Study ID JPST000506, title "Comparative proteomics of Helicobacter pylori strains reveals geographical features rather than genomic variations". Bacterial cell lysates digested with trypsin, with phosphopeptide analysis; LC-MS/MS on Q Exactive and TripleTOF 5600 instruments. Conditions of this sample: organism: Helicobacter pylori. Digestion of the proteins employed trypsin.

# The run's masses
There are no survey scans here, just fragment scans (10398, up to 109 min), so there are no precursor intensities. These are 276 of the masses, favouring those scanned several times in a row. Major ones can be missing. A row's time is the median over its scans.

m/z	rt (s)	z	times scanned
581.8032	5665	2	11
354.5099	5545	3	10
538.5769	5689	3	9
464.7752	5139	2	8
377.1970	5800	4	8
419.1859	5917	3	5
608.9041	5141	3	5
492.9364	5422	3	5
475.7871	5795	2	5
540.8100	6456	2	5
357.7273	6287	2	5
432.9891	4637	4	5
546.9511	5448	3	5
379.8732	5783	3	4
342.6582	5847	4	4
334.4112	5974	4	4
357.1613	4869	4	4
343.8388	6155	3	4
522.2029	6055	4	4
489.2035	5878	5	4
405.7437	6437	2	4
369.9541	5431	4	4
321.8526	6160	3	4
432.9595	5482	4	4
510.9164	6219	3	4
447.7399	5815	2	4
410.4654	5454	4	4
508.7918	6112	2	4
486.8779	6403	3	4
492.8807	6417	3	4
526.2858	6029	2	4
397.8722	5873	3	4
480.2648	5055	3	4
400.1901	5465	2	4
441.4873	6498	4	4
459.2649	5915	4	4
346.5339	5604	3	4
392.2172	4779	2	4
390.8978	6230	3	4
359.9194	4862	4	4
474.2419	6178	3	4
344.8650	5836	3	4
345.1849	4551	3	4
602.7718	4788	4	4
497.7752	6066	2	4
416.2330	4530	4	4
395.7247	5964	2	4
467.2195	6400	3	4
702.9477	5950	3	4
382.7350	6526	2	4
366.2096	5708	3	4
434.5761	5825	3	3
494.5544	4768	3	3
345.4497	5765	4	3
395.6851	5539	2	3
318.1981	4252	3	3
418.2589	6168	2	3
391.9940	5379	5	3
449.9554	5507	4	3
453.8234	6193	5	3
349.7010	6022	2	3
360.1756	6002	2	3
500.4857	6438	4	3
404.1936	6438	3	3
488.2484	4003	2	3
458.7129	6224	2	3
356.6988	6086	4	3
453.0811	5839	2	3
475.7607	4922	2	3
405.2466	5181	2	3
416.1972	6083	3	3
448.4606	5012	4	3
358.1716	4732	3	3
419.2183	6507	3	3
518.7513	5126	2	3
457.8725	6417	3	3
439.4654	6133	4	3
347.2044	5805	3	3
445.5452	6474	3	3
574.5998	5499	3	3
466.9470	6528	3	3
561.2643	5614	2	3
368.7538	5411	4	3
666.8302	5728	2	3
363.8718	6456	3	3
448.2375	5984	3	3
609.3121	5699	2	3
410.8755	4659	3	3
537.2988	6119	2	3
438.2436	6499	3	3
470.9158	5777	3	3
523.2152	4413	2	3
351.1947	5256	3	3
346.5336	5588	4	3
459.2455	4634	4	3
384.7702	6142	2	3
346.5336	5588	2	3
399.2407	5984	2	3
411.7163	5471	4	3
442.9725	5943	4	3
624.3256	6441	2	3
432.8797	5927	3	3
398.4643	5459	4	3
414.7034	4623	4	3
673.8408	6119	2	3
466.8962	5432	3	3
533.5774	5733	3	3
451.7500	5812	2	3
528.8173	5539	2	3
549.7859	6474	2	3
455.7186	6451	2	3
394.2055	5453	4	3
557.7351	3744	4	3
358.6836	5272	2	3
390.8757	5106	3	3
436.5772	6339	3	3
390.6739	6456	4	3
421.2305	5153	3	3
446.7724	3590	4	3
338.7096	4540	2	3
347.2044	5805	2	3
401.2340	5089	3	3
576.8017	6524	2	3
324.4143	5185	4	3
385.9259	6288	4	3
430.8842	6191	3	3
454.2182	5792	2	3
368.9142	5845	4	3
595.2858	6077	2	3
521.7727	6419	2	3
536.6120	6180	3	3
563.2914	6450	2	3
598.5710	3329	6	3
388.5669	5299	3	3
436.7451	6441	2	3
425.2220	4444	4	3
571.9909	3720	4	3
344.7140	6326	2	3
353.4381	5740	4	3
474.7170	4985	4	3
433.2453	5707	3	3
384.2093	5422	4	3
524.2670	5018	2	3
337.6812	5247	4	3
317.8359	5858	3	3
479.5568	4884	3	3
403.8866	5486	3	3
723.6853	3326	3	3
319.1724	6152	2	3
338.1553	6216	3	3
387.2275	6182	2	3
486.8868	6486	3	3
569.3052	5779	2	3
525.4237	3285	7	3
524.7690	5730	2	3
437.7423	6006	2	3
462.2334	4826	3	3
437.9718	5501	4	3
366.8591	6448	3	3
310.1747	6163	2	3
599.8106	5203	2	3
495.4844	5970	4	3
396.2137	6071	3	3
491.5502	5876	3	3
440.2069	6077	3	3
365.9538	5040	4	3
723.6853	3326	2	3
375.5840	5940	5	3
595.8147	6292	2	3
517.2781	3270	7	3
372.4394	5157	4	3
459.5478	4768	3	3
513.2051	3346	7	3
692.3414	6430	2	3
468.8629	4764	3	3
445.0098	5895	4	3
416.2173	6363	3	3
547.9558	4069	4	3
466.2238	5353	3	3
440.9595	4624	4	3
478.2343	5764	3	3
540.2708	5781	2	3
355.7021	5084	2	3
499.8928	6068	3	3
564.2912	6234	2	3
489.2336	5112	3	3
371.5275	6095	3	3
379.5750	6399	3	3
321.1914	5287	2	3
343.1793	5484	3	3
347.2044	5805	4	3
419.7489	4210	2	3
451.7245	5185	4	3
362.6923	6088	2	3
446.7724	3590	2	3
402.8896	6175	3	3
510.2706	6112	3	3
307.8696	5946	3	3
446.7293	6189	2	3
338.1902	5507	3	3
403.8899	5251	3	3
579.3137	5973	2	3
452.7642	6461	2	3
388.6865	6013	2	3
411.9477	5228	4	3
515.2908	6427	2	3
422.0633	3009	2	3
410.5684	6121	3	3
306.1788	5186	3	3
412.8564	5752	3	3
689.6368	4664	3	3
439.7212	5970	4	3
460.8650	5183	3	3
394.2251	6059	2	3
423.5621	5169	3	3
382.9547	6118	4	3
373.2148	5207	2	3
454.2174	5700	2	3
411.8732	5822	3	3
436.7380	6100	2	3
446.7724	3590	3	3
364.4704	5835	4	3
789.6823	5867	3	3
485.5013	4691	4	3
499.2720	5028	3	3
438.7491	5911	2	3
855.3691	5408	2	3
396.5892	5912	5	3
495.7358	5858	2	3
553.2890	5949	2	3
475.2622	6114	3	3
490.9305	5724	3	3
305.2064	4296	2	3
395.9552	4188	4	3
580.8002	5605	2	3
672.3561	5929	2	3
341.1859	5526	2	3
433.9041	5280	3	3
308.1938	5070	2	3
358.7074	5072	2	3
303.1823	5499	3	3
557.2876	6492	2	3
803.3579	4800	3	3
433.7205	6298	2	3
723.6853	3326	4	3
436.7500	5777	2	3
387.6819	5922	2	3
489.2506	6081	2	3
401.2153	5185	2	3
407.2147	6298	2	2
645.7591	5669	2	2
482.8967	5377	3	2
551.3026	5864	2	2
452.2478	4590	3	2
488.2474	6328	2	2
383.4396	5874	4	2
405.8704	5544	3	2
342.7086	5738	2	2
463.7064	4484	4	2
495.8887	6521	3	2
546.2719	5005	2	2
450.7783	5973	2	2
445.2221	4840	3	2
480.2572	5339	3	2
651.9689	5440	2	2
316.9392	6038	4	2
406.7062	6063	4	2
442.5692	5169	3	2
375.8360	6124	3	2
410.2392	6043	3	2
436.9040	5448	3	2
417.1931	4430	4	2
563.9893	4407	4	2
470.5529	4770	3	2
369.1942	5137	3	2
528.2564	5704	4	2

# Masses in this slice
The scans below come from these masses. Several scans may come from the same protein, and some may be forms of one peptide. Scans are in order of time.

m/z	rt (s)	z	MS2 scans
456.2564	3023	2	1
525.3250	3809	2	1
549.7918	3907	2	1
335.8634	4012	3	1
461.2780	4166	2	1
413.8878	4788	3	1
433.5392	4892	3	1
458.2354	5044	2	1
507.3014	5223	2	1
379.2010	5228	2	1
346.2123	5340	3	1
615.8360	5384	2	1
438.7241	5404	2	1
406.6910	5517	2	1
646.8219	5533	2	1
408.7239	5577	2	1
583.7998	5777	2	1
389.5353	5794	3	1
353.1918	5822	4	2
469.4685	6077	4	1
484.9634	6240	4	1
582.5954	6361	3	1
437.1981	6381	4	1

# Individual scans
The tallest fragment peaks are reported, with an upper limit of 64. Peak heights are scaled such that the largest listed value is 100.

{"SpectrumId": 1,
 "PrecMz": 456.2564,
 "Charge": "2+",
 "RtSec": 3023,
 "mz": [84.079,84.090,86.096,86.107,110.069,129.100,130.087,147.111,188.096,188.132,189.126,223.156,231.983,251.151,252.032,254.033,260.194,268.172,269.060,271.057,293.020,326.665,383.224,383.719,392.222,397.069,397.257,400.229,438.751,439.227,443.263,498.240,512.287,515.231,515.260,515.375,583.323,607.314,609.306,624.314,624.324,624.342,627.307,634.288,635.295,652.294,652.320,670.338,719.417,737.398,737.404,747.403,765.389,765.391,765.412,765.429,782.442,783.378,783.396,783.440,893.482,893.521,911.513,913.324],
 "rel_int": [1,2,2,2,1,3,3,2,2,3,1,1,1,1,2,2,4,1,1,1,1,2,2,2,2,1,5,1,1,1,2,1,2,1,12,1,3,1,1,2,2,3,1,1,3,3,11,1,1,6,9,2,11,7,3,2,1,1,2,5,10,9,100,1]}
Annotated peaks: y1 at 147.111, y2 at 260.194, y3 at 397.257, y4 at 512.287, y5 at 627.307, y6 at 783.396, y6 2+ at 392.222, b3 at 400.229, b4 at 515.260, b5 at 652.320, b5 2+ at 326.665, b6 at 765.391, y1-H2O at 129.100, y1-NH3 at 130.087, y5-H2O at 609.306, b2-NH3 at 268.172, b4-NH3 at 498.240, b5-H2O at 634.288, b5-NH3 at 635.295, b6-H2O at 747.403, a5 at 624.324, a6 at 737.404, precursor at 911.513, immonium K-NH3 at 84.079, immonium L/I at 86.096, immonium H at 110.069
Best match: KRDDHLK
Reliability: 99%
Alternative assignments: nothing close
Source protein: Polyisoprenoid-binding protein (HK440_07125, A0A0J8GYW4)

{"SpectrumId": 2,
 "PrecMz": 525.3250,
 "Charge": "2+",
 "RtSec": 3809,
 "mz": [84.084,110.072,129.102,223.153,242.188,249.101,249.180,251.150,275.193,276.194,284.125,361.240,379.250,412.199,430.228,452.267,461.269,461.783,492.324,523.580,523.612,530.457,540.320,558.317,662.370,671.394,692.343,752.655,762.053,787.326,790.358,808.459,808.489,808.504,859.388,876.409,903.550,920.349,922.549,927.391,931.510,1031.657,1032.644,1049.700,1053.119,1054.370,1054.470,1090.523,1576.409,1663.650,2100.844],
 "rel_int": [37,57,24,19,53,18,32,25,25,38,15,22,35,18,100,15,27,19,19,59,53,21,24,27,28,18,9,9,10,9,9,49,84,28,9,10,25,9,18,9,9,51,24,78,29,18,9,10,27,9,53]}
Annotated peaks: y4 at 430.228, y5 at 558.317, y6 at 671.394, y7 at 808.459, y8 2+ at 461.269, b2 at 242.188, b3 at 379.250, b4 at 492.324, b8 at 903.550, b8 2+ at 452.267, y1-H2O at 129.102, y4-H2O at 412.199, y5-H2O at 540.320, b3-H2O at 361.240, int(PGE) at 284.125, immonium H at 110.072
Best match: KLHLKPGEK
Reliability: 99%
Alternative assignments: nothing close
Source protein: Cyclopropane fatty acid synthase (cfaS, A0AAW8XGQ5)

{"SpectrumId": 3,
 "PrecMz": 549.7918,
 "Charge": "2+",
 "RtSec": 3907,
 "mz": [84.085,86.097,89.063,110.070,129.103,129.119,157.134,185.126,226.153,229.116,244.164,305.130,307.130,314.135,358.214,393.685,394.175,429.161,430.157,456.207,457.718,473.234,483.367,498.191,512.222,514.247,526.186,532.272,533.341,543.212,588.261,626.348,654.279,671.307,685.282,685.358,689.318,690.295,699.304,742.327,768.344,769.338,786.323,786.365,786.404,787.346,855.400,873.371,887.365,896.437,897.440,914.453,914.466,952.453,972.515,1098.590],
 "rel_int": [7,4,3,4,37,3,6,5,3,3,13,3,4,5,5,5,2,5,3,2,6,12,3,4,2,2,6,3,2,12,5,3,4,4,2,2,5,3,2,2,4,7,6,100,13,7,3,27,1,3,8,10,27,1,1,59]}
Annotated peaks: y2 at 244.164, y3 at 358.214, y4 at 473.234, y5 at 588.261, y6 at 689.318, y7 at 786.365, y7 2+ at 393.685, y8 at 914.453, y8 2+ at 457.718, b2 at 185.126, b6 at 626.348, b8 at 855.400, b9 at 952.453, y1-H2O at 129.103, y2-H2O at 226.153, y4-NH3 at 456.207, y6-H2O at 671.307, y7-H2O at 768.344, y7-NH3 at 769.338, y8-H2O at 896.437, y8-NH3 at 897.440, a2 at 157.134, int(PTD) at 314.135, int(PTDD) at 429.161, immonium L/I at 86.097, int(PTDD) iso1 at 430.157
Best match: AIKPTDDNPK
Reliability: 99%
Alternative assignments: nothing close
Source protein: Large ribosomal subunit protein uL24 (rplX, P56049)

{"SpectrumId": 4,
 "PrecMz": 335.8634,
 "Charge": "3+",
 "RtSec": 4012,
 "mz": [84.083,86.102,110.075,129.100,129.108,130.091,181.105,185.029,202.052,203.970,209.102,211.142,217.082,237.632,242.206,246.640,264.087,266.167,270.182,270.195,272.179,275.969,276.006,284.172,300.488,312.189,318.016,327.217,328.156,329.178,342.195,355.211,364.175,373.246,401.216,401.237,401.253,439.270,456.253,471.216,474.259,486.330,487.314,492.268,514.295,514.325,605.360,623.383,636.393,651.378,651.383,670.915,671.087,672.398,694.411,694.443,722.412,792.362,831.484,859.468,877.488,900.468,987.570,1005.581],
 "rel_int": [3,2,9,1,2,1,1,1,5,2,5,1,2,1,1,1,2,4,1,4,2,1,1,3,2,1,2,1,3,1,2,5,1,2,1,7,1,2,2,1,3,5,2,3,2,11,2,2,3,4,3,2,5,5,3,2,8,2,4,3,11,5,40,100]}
Annotated peaks: y2 at 284.172, y3 at 355.211, y4 at 492.268, y4 2+ at 246.640, y5 at 605.360, b2 at 270.195, b3 at 401.237, b4 at 514.325, b5 at 651.378, b6 at 722.412, b7 at 859.468, y1-H2O at 129.100, y1-NH3 at 130.091, y2-H2O at 266.167, y4-H2O at 474.259, a2 at 242.206, a3 at 373.246, a4 at 486.330, a5 at 623.383, a7 at 831.484, precursor at 1005.581, immonium K-NH3 at 84.083
Best match: RLMLHAHK
Reliability: 99%
Alternative assignments: nothing close
Source protein: RNA pseudouridylate synthase (HGK51_04665, A0ABD7CCZ5) (or a close relative)

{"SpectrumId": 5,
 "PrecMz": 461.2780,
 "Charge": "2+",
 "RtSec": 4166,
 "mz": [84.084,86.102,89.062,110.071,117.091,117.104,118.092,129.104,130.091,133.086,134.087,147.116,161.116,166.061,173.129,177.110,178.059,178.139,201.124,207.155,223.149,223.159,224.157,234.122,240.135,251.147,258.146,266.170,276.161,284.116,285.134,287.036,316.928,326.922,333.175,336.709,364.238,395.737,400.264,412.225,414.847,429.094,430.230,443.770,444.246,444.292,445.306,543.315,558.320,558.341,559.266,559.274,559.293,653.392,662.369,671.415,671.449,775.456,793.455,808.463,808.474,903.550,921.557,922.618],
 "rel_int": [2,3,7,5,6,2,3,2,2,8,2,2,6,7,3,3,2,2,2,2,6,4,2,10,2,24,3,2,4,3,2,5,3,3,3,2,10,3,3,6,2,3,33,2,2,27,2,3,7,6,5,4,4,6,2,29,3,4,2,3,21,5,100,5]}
Compared with scan 2, this peptide measures about 128.09 Da lighter. Recurring here: that scan's y4, y5 and y7. Shifted by that mass: scan 2's b4 to 364.238 (b3 here), b8 to 775.456 (b7 here).
Annotated peaks: y1 at 147.116, y2 at 276.161, y3 at 333.175, y4 at 430.230, y5 at 558.320, y6 at 671.415, y7 at 808.463, b2 at 251.147, b3 at 364.238, b7 at 775.456, y1-H2O at 129.104, y1-NH3 at 130.091, y2-H2O at 258.146, y4-H2O at 412.225, y6-H2O at 653.392, y7-H2O 2+ at 395.737, a2 at 223.159, precursor at 921.557, immonium K-NH3 at 84.084, immonium H at 110.071
Best match: LHLKPGEK
Reliability: 99%
Alternative assignments: nothing close
Source protein: Cyclopropane fatty acid synthase (cfaS, A0AAW8XGQ5)

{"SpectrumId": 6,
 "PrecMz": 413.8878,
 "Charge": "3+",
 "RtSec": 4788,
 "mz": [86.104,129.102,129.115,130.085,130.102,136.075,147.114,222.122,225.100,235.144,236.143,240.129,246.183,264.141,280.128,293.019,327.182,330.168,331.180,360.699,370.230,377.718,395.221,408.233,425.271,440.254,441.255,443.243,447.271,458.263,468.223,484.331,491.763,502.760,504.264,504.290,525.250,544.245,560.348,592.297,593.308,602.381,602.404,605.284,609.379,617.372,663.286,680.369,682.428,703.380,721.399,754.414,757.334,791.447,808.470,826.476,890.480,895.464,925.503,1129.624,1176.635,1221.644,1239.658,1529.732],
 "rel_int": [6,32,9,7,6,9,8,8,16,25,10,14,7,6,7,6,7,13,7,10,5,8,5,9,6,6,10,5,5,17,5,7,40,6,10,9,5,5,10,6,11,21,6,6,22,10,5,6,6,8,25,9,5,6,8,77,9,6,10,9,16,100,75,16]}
Annotated peaks: y1 at 147.114, y2 at 246.183, y4 at 447.271, y5 at 560.348, y6 at 754.414, y6 2+ at 377.718, y7 2+ at 443.243, y8 2+ at 491.763, y1-H2O at 129.102, y1-NH3 at 130.085, b2-H2O at 240.129, b4-H2O at 468.223, b5-NH3 at 663.286, precursor at 1239.658
Best match: EKPMH(+57.02)ISNVK
Reliability: 30%
Alternative assignments: another sequence or form (confidence 70%)
Source protein: Large ribosomal subunit protein uL24 (rplX, P56049), if the peptide is right

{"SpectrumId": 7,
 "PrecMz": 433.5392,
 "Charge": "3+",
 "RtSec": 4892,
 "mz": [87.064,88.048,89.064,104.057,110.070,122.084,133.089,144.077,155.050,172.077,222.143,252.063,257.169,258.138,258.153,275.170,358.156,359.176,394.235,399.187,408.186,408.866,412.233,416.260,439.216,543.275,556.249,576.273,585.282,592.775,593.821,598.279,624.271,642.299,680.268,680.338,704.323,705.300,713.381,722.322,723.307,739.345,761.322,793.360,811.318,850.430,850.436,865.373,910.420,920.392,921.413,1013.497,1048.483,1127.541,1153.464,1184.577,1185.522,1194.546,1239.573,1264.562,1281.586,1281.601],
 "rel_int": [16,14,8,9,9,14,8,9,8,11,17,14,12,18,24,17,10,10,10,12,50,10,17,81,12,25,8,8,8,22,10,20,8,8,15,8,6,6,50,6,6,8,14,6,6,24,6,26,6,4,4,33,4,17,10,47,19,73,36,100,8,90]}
Annotated peaks: y2 at 275.170, y3 at 412.233, y4 at 543.275, y6 at 713.381, y7 at 850.436, y8 at 1013.497, y9 at 1127.541, y10 at 1184.577, y10 2+ at 592.775, b2 at 172.077, y2-NH3 at 258.138, b2-NH3 at 155.050, a2 at 144.077, int(YHG) at 358.156, int(HGIM) at 439.216, immonium H at 110.070
Best match: NGNYHGIMHQK
Reliability: 99%
Alternative assignments: nothing close
Source protein: phospholipase D (F7218_01090, A0A7K1NYJ6)

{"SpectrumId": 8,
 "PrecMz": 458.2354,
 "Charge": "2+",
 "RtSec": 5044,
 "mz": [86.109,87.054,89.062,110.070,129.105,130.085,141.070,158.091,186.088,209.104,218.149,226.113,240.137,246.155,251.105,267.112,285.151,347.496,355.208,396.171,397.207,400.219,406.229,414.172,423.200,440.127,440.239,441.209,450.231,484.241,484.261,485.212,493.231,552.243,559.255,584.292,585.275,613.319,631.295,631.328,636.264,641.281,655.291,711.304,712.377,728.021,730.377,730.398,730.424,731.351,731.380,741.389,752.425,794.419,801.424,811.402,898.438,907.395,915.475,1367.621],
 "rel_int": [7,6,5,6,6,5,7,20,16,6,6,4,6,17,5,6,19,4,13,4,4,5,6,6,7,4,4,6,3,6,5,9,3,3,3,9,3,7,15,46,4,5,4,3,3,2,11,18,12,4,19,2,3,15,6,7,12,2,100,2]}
Annotated peaks: y2 at 218.149, y3 at 355.208, y4 at 484.261, y5 at 631.328, y6 at 730.398, y7 at 801.424, b2 at 186.088, b3 at 285.151, y1-H2O at 129.105, y1-NH3 at 130.085, y5-H2O at 613.319, y6-H2O at 712.377, a1 at 87.054, a2 at 158.091, precursor at 915.475, int(FEH-H2O) at 396.171, int(FEH) at 414.172, int(FEHA) at 485.212, immonium H at 110.070
Best match: NAVFEHAK
Reliability: 99%
Alternative assignments: nothing close
Source protein: Peptidyl-tRNA hydrolase (pth, A0A6F8E8K7)

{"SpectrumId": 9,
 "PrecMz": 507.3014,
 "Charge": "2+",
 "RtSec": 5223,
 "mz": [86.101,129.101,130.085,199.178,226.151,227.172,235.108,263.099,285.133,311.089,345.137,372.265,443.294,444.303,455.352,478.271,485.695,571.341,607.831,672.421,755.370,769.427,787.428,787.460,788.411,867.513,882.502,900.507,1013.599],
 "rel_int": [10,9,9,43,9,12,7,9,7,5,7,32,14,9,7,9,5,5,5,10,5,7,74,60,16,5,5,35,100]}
Annotated peaks: y3 at 372.265, y4 at 443.294, y5 at 571.341, y6 at 672.421, y7 at 787.428, y8 at 900.507, b2 at 227.172, b8 at 867.513, y1-H2O at 129.101, y1-NH3 at 130.085, y7-H2O at 769.427, y8-H2O at 882.502, a2 at 199.178, precursor at 1013.599, int(PK) at 226.151, int(DTQ) at 345.137
Best match: LLDTQAPKK
Reliability: 99%
Alternative assignments: nothing close
Source protein: DEAD-box ATP-dependent RNA helicase RhpA (rhpA, O25029)

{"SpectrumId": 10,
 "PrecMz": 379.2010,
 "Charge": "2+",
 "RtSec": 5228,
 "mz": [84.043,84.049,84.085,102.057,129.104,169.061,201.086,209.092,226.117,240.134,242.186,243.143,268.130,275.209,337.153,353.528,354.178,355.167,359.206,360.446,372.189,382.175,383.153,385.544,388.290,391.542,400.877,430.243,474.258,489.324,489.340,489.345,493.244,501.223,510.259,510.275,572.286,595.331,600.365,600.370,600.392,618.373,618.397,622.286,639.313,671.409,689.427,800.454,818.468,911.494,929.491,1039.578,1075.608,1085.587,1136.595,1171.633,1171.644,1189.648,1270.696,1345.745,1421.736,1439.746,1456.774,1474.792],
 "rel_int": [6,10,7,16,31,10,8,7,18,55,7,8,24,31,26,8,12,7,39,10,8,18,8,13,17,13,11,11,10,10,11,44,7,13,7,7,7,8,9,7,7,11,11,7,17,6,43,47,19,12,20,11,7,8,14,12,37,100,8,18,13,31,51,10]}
Annotated peaks: none made
Best match: unassigned

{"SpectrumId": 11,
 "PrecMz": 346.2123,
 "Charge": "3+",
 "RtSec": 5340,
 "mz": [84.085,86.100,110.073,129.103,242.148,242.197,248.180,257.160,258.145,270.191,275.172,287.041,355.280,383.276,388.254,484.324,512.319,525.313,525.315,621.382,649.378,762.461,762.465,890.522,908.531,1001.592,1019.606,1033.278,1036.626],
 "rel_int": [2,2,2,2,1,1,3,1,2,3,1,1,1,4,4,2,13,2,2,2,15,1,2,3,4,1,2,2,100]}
Annotated peaks: y2 at 275.172, y3 at 388.254, y4 at 525.315, b2 at 270.191, b3 at 383.276, b4 at 512.319, b5 at 649.378, b6 at 762.461, b7 at 890.522, y1-H2O at 129.103, y2-H2O at 257.160, y2-NH3 at 258.145, a2 at 242.197, a3 at 355.280, a4 at 484.324, a5 at 621.382, precursor at 1036.626, immonium H at 110.073
Best match: RILEHIQK
Reliability: 99%
Alternative assignments: nothing close
Source protein: Fumarate reductase flavoprotein subunit (frdA, O06913)

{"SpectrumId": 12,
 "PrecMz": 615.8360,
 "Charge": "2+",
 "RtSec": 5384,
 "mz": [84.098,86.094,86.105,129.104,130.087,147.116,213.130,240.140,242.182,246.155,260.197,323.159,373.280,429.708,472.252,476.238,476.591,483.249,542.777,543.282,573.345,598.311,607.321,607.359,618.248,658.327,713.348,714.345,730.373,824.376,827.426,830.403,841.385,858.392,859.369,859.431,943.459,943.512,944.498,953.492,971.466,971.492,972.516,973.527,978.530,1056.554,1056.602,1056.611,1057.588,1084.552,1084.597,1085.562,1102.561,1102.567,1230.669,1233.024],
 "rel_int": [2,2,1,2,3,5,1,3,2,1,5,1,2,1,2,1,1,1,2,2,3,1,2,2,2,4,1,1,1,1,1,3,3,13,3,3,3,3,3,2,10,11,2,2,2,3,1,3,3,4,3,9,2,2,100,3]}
Annotated peaks: y1 at 147.116, y2 at 260.197, y3 at 373.280, y5 at 573.345, y8 at 973.527, y9 at 1102.567, b4 at 543.282, b5 at 658.327, b7 at 858.392, b7 2+ at 429.708, b8 at 971.492, b9 at 1084.552, b9 2+ at 542.777, y1-H2O at 129.104, y1-NH3 at 130.087, y2-H2O at 242.182, y9-NH3 at 1085.562, b2-H2O at 240.140, b7-NH3 at 841.385, b8-H2O at 953.492, a7 at 830.403, a9 at 1056.554, precursor-NH3 2+ at 607.321, precursor at 1230.669, immonium L/I at 86.094
Best match: KEERDAEILK
Reliability: 99%
Alternative assignments: nothing close
Source protein: Fumarate reductase flavoprotein subunit (frdA, O06913)

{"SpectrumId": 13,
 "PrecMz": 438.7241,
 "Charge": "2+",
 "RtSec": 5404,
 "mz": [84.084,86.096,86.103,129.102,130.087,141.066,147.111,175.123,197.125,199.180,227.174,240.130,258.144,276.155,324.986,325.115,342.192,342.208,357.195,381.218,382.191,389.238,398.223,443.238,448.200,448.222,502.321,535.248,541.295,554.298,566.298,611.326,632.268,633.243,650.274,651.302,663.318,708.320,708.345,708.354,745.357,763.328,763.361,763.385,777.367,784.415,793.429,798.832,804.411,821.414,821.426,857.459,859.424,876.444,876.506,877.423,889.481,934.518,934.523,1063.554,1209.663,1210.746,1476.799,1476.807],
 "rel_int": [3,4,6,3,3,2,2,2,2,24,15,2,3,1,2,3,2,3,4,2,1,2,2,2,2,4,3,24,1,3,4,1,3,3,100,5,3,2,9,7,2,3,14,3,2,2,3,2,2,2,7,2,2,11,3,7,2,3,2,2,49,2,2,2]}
Annotated peaks: y1 at 175.123, y4 at 448.222, y5 at 535.248, y6 at 650.274, y7 at 763.361, y7 2+ at 382.191, b2 at 227.174, b3 at 342.208, y6-H2O at 632.268, y6-NH3 at 633.243, y7-H2O at 745.357, a2 at 199.180, precursor at 876.444, immonium L/I at 86.096
Best match: LLDSGSER
Reliability: 99%
Alternative assignments: nothing close
Source protein: NADH-quinone oxidoreductase subunit I (nuoI, O25858)

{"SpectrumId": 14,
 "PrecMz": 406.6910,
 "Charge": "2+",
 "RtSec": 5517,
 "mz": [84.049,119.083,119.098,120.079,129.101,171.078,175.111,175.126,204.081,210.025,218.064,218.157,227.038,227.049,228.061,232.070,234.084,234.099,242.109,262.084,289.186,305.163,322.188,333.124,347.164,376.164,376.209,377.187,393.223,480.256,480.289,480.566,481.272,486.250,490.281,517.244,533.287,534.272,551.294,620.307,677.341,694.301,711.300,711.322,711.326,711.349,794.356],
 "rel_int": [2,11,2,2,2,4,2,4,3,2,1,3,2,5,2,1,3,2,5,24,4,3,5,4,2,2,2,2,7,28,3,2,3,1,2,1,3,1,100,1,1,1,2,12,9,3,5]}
Annotated peaks: y2 at 322.188, y3 at 393.223, y4 at 480.256, y5 at 551.294, y6 at 711.326, b2 at 262.084, b3 at 333.124, y2-NH3 at 305.163, y5-H2O at 533.287, y5-NH3 at 534.272, y6-NH3 at 694.301, y6-H2O 2+ at 347.164, int(ASAF) at 377.187, immonium F at 120.079
Best match: TC(+57.02)ASAFR
Reliability: 90%
Alternative assignments: nothing close
Source protein: Cyclopropane fatty acid synthase (cfaS, A0AAW8XGQ5)

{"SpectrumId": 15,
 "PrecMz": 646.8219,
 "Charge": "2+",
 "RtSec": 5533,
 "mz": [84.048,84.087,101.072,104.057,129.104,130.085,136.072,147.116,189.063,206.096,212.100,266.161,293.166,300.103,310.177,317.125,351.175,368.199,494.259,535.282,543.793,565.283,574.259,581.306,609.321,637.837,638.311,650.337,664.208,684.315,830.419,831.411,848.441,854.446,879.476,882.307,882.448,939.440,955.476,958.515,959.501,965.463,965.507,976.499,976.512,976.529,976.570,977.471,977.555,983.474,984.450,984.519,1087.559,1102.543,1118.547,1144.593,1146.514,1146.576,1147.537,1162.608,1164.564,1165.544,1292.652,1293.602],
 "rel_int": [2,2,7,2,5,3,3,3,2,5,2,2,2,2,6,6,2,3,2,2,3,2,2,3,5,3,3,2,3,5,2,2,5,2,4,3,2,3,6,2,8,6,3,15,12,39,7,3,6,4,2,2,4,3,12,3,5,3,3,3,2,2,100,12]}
Annotated peaks: y1 at 147.116, y2 at 310.177, y5 at 609.321, y7 at 879.476, y8 at 976.529, y10 2+ at 581.306, b2 at 189.063, b3 at 317.125, b6 at 684.315, b8 at 882.448, b9 at 983.474, b10 at 1146.514, y1-H2O at 129.104, y1-NH3 at 130.085, y4-H2O at 494.259, y8-H2O at 958.515, y8-NH3 at 959.501, y9-NH3 at 1087.559, y9-H2O 2+ at 543.793, y10-NH3 at 1144.593, b3-NH3 at 300.103, b9-H2O at 965.463, a1 at 104.057, a9 at 955.476, a10 at 1118.547, precursor-H2O 2+ at 637.837, precursor-NH3 2+ at 638.311, precursor at 1292.652, int(PNR) at 368.199, immonium Q at 101.072
Best match: MGQPNRPTTYK
Reliability: 99%
Alternative assignments: nothing close
Source protein: Pyridine nucleotide-disulfide oxidoreductase (B0X41_06280, A0AB36KC76)

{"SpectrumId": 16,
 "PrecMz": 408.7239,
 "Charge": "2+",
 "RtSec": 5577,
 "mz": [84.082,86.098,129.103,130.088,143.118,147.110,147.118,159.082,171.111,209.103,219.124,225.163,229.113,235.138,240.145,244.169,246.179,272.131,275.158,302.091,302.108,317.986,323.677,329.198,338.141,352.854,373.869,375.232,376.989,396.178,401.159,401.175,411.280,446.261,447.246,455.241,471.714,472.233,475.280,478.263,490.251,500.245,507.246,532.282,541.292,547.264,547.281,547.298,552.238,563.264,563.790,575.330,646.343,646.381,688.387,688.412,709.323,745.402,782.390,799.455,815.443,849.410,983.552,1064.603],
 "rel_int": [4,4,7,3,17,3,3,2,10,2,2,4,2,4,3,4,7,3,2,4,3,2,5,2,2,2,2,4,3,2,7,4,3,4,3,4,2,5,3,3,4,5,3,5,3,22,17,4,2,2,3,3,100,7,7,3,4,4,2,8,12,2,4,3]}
Annotated peaks: y1 at 147.110, y2 at 246.179, y3 at 375.232, y4 at 490.251, y5 at 547.264, y6 at 646.343, y6 2+ at 323.677, y7 at 745.402, b2 at 171.111, y1-H2O at 129.103, y1-NH3 at 130.088, y4-H2O at 472.233, a2 at 143.118, int(EV) at 229.113, int(GDE) at 302.091, int(VGDE) at 401.159, immonium K-NH3 at 84.082
Best match: AVVGDEVK
Reliability: 99%
Alternative assignments: nothing close
Source protein: Polyisoprenoid-binding protein (HK440_07125, A0A0J8GYW4)

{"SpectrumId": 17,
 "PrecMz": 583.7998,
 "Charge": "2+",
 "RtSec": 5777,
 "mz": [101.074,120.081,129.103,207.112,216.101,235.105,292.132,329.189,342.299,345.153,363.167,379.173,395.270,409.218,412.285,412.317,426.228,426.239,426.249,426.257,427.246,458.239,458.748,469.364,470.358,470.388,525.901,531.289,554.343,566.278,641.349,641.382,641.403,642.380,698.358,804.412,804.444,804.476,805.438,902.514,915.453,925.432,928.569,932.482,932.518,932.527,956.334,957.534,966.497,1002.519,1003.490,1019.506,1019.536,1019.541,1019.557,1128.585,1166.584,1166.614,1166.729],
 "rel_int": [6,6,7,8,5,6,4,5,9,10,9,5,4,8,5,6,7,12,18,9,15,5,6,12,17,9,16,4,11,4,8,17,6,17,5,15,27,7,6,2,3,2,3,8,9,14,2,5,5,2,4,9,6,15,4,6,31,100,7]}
Annotated peaks: y3 at 329.189, y4 at 426.249, y5 at 554.343, y6 at 641.382, y7 at 804.444, y8 at 932.482, y9 at 1019.536, b2 at 235.105, b3 at 363.167, y4-NH3 at 409.218, y8-NH3 at 915.453, y8-NH3 2+ at 458.239, y9-NH3 at 1002.519, b3-H2O at 345.153, a2 at 207.112, precursor at 1166.614, immonium Q at 101.074, immonium F at 120.081, y7 iso1 at 805.438
Best match: FSQYSKPGPR
Reliability: 99%
Alternative assignments: nothing close
Source protein: Oxygen-independent coproporphyrinogen III oxidase (hemN, Q9ZLH0)

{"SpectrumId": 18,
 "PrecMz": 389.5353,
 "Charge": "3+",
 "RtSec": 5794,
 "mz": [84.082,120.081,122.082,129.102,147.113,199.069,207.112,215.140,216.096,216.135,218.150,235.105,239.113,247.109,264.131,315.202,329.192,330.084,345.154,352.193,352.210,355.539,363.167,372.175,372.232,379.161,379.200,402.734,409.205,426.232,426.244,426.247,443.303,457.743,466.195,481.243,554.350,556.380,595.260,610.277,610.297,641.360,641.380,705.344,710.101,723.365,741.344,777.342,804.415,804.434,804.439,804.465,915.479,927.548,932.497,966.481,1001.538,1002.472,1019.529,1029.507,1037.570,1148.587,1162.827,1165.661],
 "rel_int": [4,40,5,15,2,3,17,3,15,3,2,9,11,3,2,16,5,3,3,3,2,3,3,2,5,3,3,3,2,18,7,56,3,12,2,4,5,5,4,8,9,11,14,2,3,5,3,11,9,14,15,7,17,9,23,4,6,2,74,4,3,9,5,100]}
The same neutral mass as scan 17, at another charge and at about the same time. The peaks in common include that scan's b3, y3, y4, y5, y6, y7, y8 and y9.
Annotated peaks: y3 at 329.192, y4 at 426.247, y5 at 554.350, y6 at 641.380, y7 at 804.434, y7 2+ at 402.734, y8 at 932.497, y9 at 1019.529, b2 at 235.105, b3 at 363.167, b6 at 741.344, y8-NH3 at 915.479, y8-H2O 2+ at 457.743, y9-H2O at 1001.538, y9-NH3 at 1002.472, b3-H2O at 345.154, b5-H2O at 595.260, b6-H2O at 723.365, a2 at 207.112, int(SQ) at 216.096, int(SK) at 216.135, int(SQY) at 379.161, int(YSK) at 379.200, int(SQYS) at 466.195, immonium K-NH3 at 84.082, immonium F at 120.081
Best match: FSQYSKPGPR
Reliability: 99%
Alternative assignments: nothing close
Source protein: Oxygen-independent coproporphyrinogen III oxidase (hemN, Q9ZLH0)

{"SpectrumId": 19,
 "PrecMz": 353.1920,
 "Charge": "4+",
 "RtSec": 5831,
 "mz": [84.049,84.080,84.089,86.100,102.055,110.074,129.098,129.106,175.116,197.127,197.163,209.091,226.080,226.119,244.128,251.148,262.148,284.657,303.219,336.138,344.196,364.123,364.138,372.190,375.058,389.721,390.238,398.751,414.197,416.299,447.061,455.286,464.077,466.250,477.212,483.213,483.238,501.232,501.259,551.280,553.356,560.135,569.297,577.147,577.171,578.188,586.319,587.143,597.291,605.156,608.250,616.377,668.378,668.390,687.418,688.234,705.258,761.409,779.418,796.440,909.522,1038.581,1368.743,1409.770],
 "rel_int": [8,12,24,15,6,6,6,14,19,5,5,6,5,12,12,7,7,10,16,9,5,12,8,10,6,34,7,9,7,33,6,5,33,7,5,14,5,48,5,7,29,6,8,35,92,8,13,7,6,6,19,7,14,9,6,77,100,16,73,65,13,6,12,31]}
Annotated peaks: y1 at 175.116, y2 at 303.219, y3 at 416.299, y4 at 553.356, y5 at 668.390, y6 at 796.440, y7 at 909.522, y8 at 1038.581, b2 at 244.128, b3 at 372.190, b4 at 501.232, y6-NH3 at 779.418, y6-H2O 2+ at 389.721, b2-H2O at 226.119, b4-H2O at 483.213, b5-NH3 at 597.291, a3 at 344.196, precursor at 1409.770, immonium K-NH3 at 84.080, immonium E at 102.055, immonium H at 110.074
Best match: DKQEIQDHLKR
Reliability: 99%
Alternative assignments: nothing close
Source protein: tRNA uridine 5-carboxymethylaminomethyl modification enzyme MnmG (mnmG, A0A7K1NYV0)

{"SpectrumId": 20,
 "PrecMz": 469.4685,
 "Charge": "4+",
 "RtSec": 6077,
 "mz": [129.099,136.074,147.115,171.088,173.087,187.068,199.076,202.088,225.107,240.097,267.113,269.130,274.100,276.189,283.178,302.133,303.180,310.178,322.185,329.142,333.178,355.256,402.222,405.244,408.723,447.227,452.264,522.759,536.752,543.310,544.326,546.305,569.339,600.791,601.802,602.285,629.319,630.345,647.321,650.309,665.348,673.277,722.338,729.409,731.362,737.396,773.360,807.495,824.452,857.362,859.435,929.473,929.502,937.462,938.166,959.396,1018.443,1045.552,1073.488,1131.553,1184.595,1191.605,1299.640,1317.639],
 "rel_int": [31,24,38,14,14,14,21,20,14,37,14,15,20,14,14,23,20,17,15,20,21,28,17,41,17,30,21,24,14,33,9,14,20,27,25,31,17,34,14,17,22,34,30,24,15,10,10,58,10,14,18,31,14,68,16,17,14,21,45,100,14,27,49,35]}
Annotated peaks: y1 at 147.115, y4 at 543.310, y5 at 630.345, y6 at 729.409, y8 at 929.502, y9 2+ at 522.759, y10 at 1131.553, y11 2+ at 601.802, y12 at 1317.639, b2 at 173.087, b3 at 302.133, b6 at 673.277, y11-H2O at 1184.595, y12-H2O at 1299.640, y12-H2O 2+ at 650.309, int(AEQ) at 329.142
Best match: TAEQQN(+0.98)ASDAEVSHMKK
Reliability: 55%
Alternative assignments: TAEQQ(+0.98)NASDAEVSHMKK (confidence 20%); TAEQ(+0.98)QNASDAEVSHMKK (confidence 20%)
Same sequence; the site is what is uncertain.
Source protein: DUF465 domain-containing protein (AA973_05620, A0A024C2Q9)

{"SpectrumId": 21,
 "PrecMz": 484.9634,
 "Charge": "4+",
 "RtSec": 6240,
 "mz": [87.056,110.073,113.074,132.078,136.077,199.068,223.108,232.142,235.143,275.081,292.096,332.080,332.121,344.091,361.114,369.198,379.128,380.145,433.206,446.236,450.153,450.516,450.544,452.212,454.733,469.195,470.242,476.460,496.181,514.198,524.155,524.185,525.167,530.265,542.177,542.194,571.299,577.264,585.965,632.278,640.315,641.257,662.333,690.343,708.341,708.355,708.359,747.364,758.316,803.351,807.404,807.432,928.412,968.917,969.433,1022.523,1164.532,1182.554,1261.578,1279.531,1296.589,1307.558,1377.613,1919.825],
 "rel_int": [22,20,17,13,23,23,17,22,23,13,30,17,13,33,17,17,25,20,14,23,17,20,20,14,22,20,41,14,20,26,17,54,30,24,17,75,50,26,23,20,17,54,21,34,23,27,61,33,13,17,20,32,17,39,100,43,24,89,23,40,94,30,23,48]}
Annotated peaks: y2 at 232.142, y3 at 369.198, y4 at 470.242, y5 at 571.299, y6 at 708.355, y7 at 807.432, y8 2+ at 454.733, y9 at 1022.523, y10 at 1182.554, y11 at 1296.589, b2 at 292.096, b3 at 379.128, b4 at 542.194, b5 at 641.257, y6-H2O at 690.343, y8-NH3 2+ at 446.236, y10-H2O at 1164.532, y11-NH3 at 1279.531, y12-H2O at 1377.613, b3-H2O at 361.114, b4-H2O at 524.185, b5-CH4SO at 577.264, a4 at 514.198, precursor 2+ at 968.917, int(NC(+57.02)) at 275.081, immonium N at 87.056, immonium H at 110.073, immonium Y at 136.077
Best match: (+57.02)-M(+15.99)SSYVNC(+57.02)NTVHTTHGR
Reliability: 70%
Alternative assignments: another sequence or form (confidence 30%)
Source protein: OorB subunit of 2-oxoglutarate:acceptor oxidoreductase (oorB, O68229), if the peptide is right

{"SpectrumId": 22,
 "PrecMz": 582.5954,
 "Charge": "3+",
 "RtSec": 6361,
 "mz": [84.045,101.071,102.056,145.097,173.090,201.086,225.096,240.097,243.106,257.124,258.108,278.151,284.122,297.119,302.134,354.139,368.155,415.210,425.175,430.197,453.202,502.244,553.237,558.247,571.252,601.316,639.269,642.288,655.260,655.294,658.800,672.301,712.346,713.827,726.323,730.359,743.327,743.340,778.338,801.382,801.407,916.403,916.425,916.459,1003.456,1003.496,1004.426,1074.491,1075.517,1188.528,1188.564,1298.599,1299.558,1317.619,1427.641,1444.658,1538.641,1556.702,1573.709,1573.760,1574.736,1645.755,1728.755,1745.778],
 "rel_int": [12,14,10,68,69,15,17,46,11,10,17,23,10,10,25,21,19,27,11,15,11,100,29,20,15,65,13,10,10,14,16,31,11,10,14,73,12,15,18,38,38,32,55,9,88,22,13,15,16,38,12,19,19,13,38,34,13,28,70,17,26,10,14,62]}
Annotated peaks: y2 at 278.151, y3 at 415.210, y4 at 502.244, y5 at 601.316, y6 at 730.359, y7 at 801.382, y8 at 916.425, y9 at 1003.456, y10 at 1074.491, y11 at 1188.528, y12 2+ at 658.800, y13 at 1444.658, y14 at 1573.709, b2 at 173.090, b3 at 302.134, b4 at 430.197, b5 at 558.247, b6 at 672.301, b7 at 743.327, y4-NH3 2+ at 243.106, y6-H2O at 712.346, y12-H2O at 1298.599, y12-NH3 at 1299.558, y13-NH3 at 1427.641, y13-H2O 2+ at 713.827, y14-NH3 at 1556.702, y14-H2O 2+ at 778.338, b3-H2O at 284.122, b6-NH3 at 655.260, b7-NH3 at 726.323, a2 at 145.097, precursor at 1745.778, int(AE) at 201.086, int(SH) at 225.096, int(EQ-H2O) at 240.097, int(QQ) at 257.124, int(EQ) at 258.108, immonium E-H2O at 84.045, immonium Q at 101.071, immonium E at 102.056, y14 iso1 at 1574.736
Best match: TAEQQNASDAEVSHMK
Reliability: 99%
Alternative assignments: nothing close
Source protein: DUF465 domain-containing protein (AA973_05620, A0A024C2Q9)

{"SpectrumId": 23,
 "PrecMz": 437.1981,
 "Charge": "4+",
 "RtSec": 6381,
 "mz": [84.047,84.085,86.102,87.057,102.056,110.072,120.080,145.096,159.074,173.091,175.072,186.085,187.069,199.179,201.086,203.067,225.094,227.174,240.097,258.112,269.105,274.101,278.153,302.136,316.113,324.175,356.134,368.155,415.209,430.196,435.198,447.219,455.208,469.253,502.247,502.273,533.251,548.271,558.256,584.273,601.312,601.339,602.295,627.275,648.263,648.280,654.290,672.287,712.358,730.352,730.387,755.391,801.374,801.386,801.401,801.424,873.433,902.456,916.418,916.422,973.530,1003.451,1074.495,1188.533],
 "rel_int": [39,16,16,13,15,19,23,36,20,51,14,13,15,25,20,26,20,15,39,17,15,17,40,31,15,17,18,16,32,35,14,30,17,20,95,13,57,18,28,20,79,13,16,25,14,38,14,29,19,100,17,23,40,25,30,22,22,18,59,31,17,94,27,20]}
The same neutral mass as scan 22, in a different charge state and at about the same time. The peaks in common include that scan's y4, y5, y6, y7, y8, y9, y10 and y11.
Annotated peaks: y2 at 278.153, y3 at 415.209, y4 at 502.247, y5 at 601.312, y6 at 730.352, y7 at 801.386, y8 at 916.418, y9 at 1003.451, y10 at 1074.495, y11 at 1188.533, b2 at 173.091, b3 at 302.136, b4 at 430.196, b5 at 558.256, b6 at 672.287, y5-NH3 at 584.273, y6-H2O at 712.358, b6-H2O at 654.290, a2 at 145.096, int(AS) at 159.074, int(SD-CO) at 175.072, int(NA) at 186.085, int(DA) at 187.069, int(AE) at 201.086, int(SD) at 203.067, int(SH) at 225.094, int(EQ-H2O) at 240.097, int(EQ) at 258.112, int(HM) at 269.105, int(ASD) at 274.101, int(DAE) at 316.113, int(SHM) at 356.134, int(VSHM) at 455.208, immonium E-H2O at 84.047, immonium N at 87.057, immonium E at 102.056, immonium H at 110.072
Best match: TAEQQNASDAEVSHMK
Reliability: 99%
Alternative assignments: nothing close
Source protein: DUF465 domain-containing protein (AA973_05620, A0A024C2Q9)

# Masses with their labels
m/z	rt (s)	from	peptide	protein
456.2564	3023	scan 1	KRDDHLK	Polyisoprenoid-binding protein (A0A0J8GYW4)
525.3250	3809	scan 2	KLHLKPGEK	cfaS
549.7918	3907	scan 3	AIKPTDDNPK	rplX
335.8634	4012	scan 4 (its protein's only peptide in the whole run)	RLMLHAHK	RNA pseudouridylate synthase (A0ABD7CCZ5) (or a close relative) (rests on one peptide)
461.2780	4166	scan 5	LHLKPGEK	cfaS
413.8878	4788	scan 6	EKPMH(+57.02)ISNVK (only a guess)	rplX, if the peptide is right
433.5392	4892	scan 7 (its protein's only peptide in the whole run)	NGNYHGIMHQK	phospholipase D (A0A7K1NYJ6) (rests on one peptide)
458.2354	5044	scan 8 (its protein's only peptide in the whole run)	NAVFEHAK	pth (rests on one peptide)
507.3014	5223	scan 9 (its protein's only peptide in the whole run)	LLDTQAPKK	rhpA (rests on one peptide)
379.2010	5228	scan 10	unknown	-
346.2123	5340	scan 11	RILEHIQK	frdA
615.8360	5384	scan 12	KEERDAEILK	frdA
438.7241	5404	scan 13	LLDSGSER	nuoI
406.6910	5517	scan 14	TC(+57.02)ASAFR	cfaS
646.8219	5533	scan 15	MGQPNRPTTYK	Pyridine nucleotide-disulfide oxidoreductase (A0AB36KC76)
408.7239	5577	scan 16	AVVGDEVK	Polyisoprenoid-binding protein (A0A0J8GYW4)
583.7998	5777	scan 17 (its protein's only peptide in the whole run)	FSQYSKPGPR	hemN (rests on one peptide)
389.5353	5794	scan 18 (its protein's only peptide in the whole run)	FSQYSKPGPR	hemN (rests on one peptide)
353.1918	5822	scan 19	DKQEIQDHLKR	mnmG
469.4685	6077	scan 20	TAEQQN(+0.98)ASDAEVSHMKK (site uncertain)	DUF465 domain-containing protein (A0A024C2Q9)
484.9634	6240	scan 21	(+57.02)-M(+15.99)SSYVNC(+57.02)NTVHTTHGR (uncertain)	oorB, if the peptide is right
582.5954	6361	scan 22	TAEQQNASDAEVSHMK	DUF465 domain-containing protein (A0A024C2Q9)
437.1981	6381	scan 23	TAEQQNASDAEVSHMK	DUF465 domain-containing protein (A0A024C2Q9)

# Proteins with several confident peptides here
- Scans 1 and 16: 2 peptides of Polyisoprenoid-binding protein (HK440_07125, A0A0J8GYW4). These scans cover residues 79-85 and 165-172 of its 182 residues.
- Scans 2, 5 and 14: 3 peptides of Cyclopropane fatty acid synthase (cfaS, A0AAW8XGQ5). These scans cover residues 156-164 and 355-361 of its 389 residues.
- Scans 11 and 12: 2 peptides of Fumarate reductase flavoprotein subunit (frdA, O06913). These scans cover residues 307-314 and 636-645 of its 714 residues.
- Scans 20, 22 and 23: 2 peptides of DUF465 domain-containing protein (AA973_05620, A0A024C2Q9). These scans cover residues 35-51 of its 76 residues.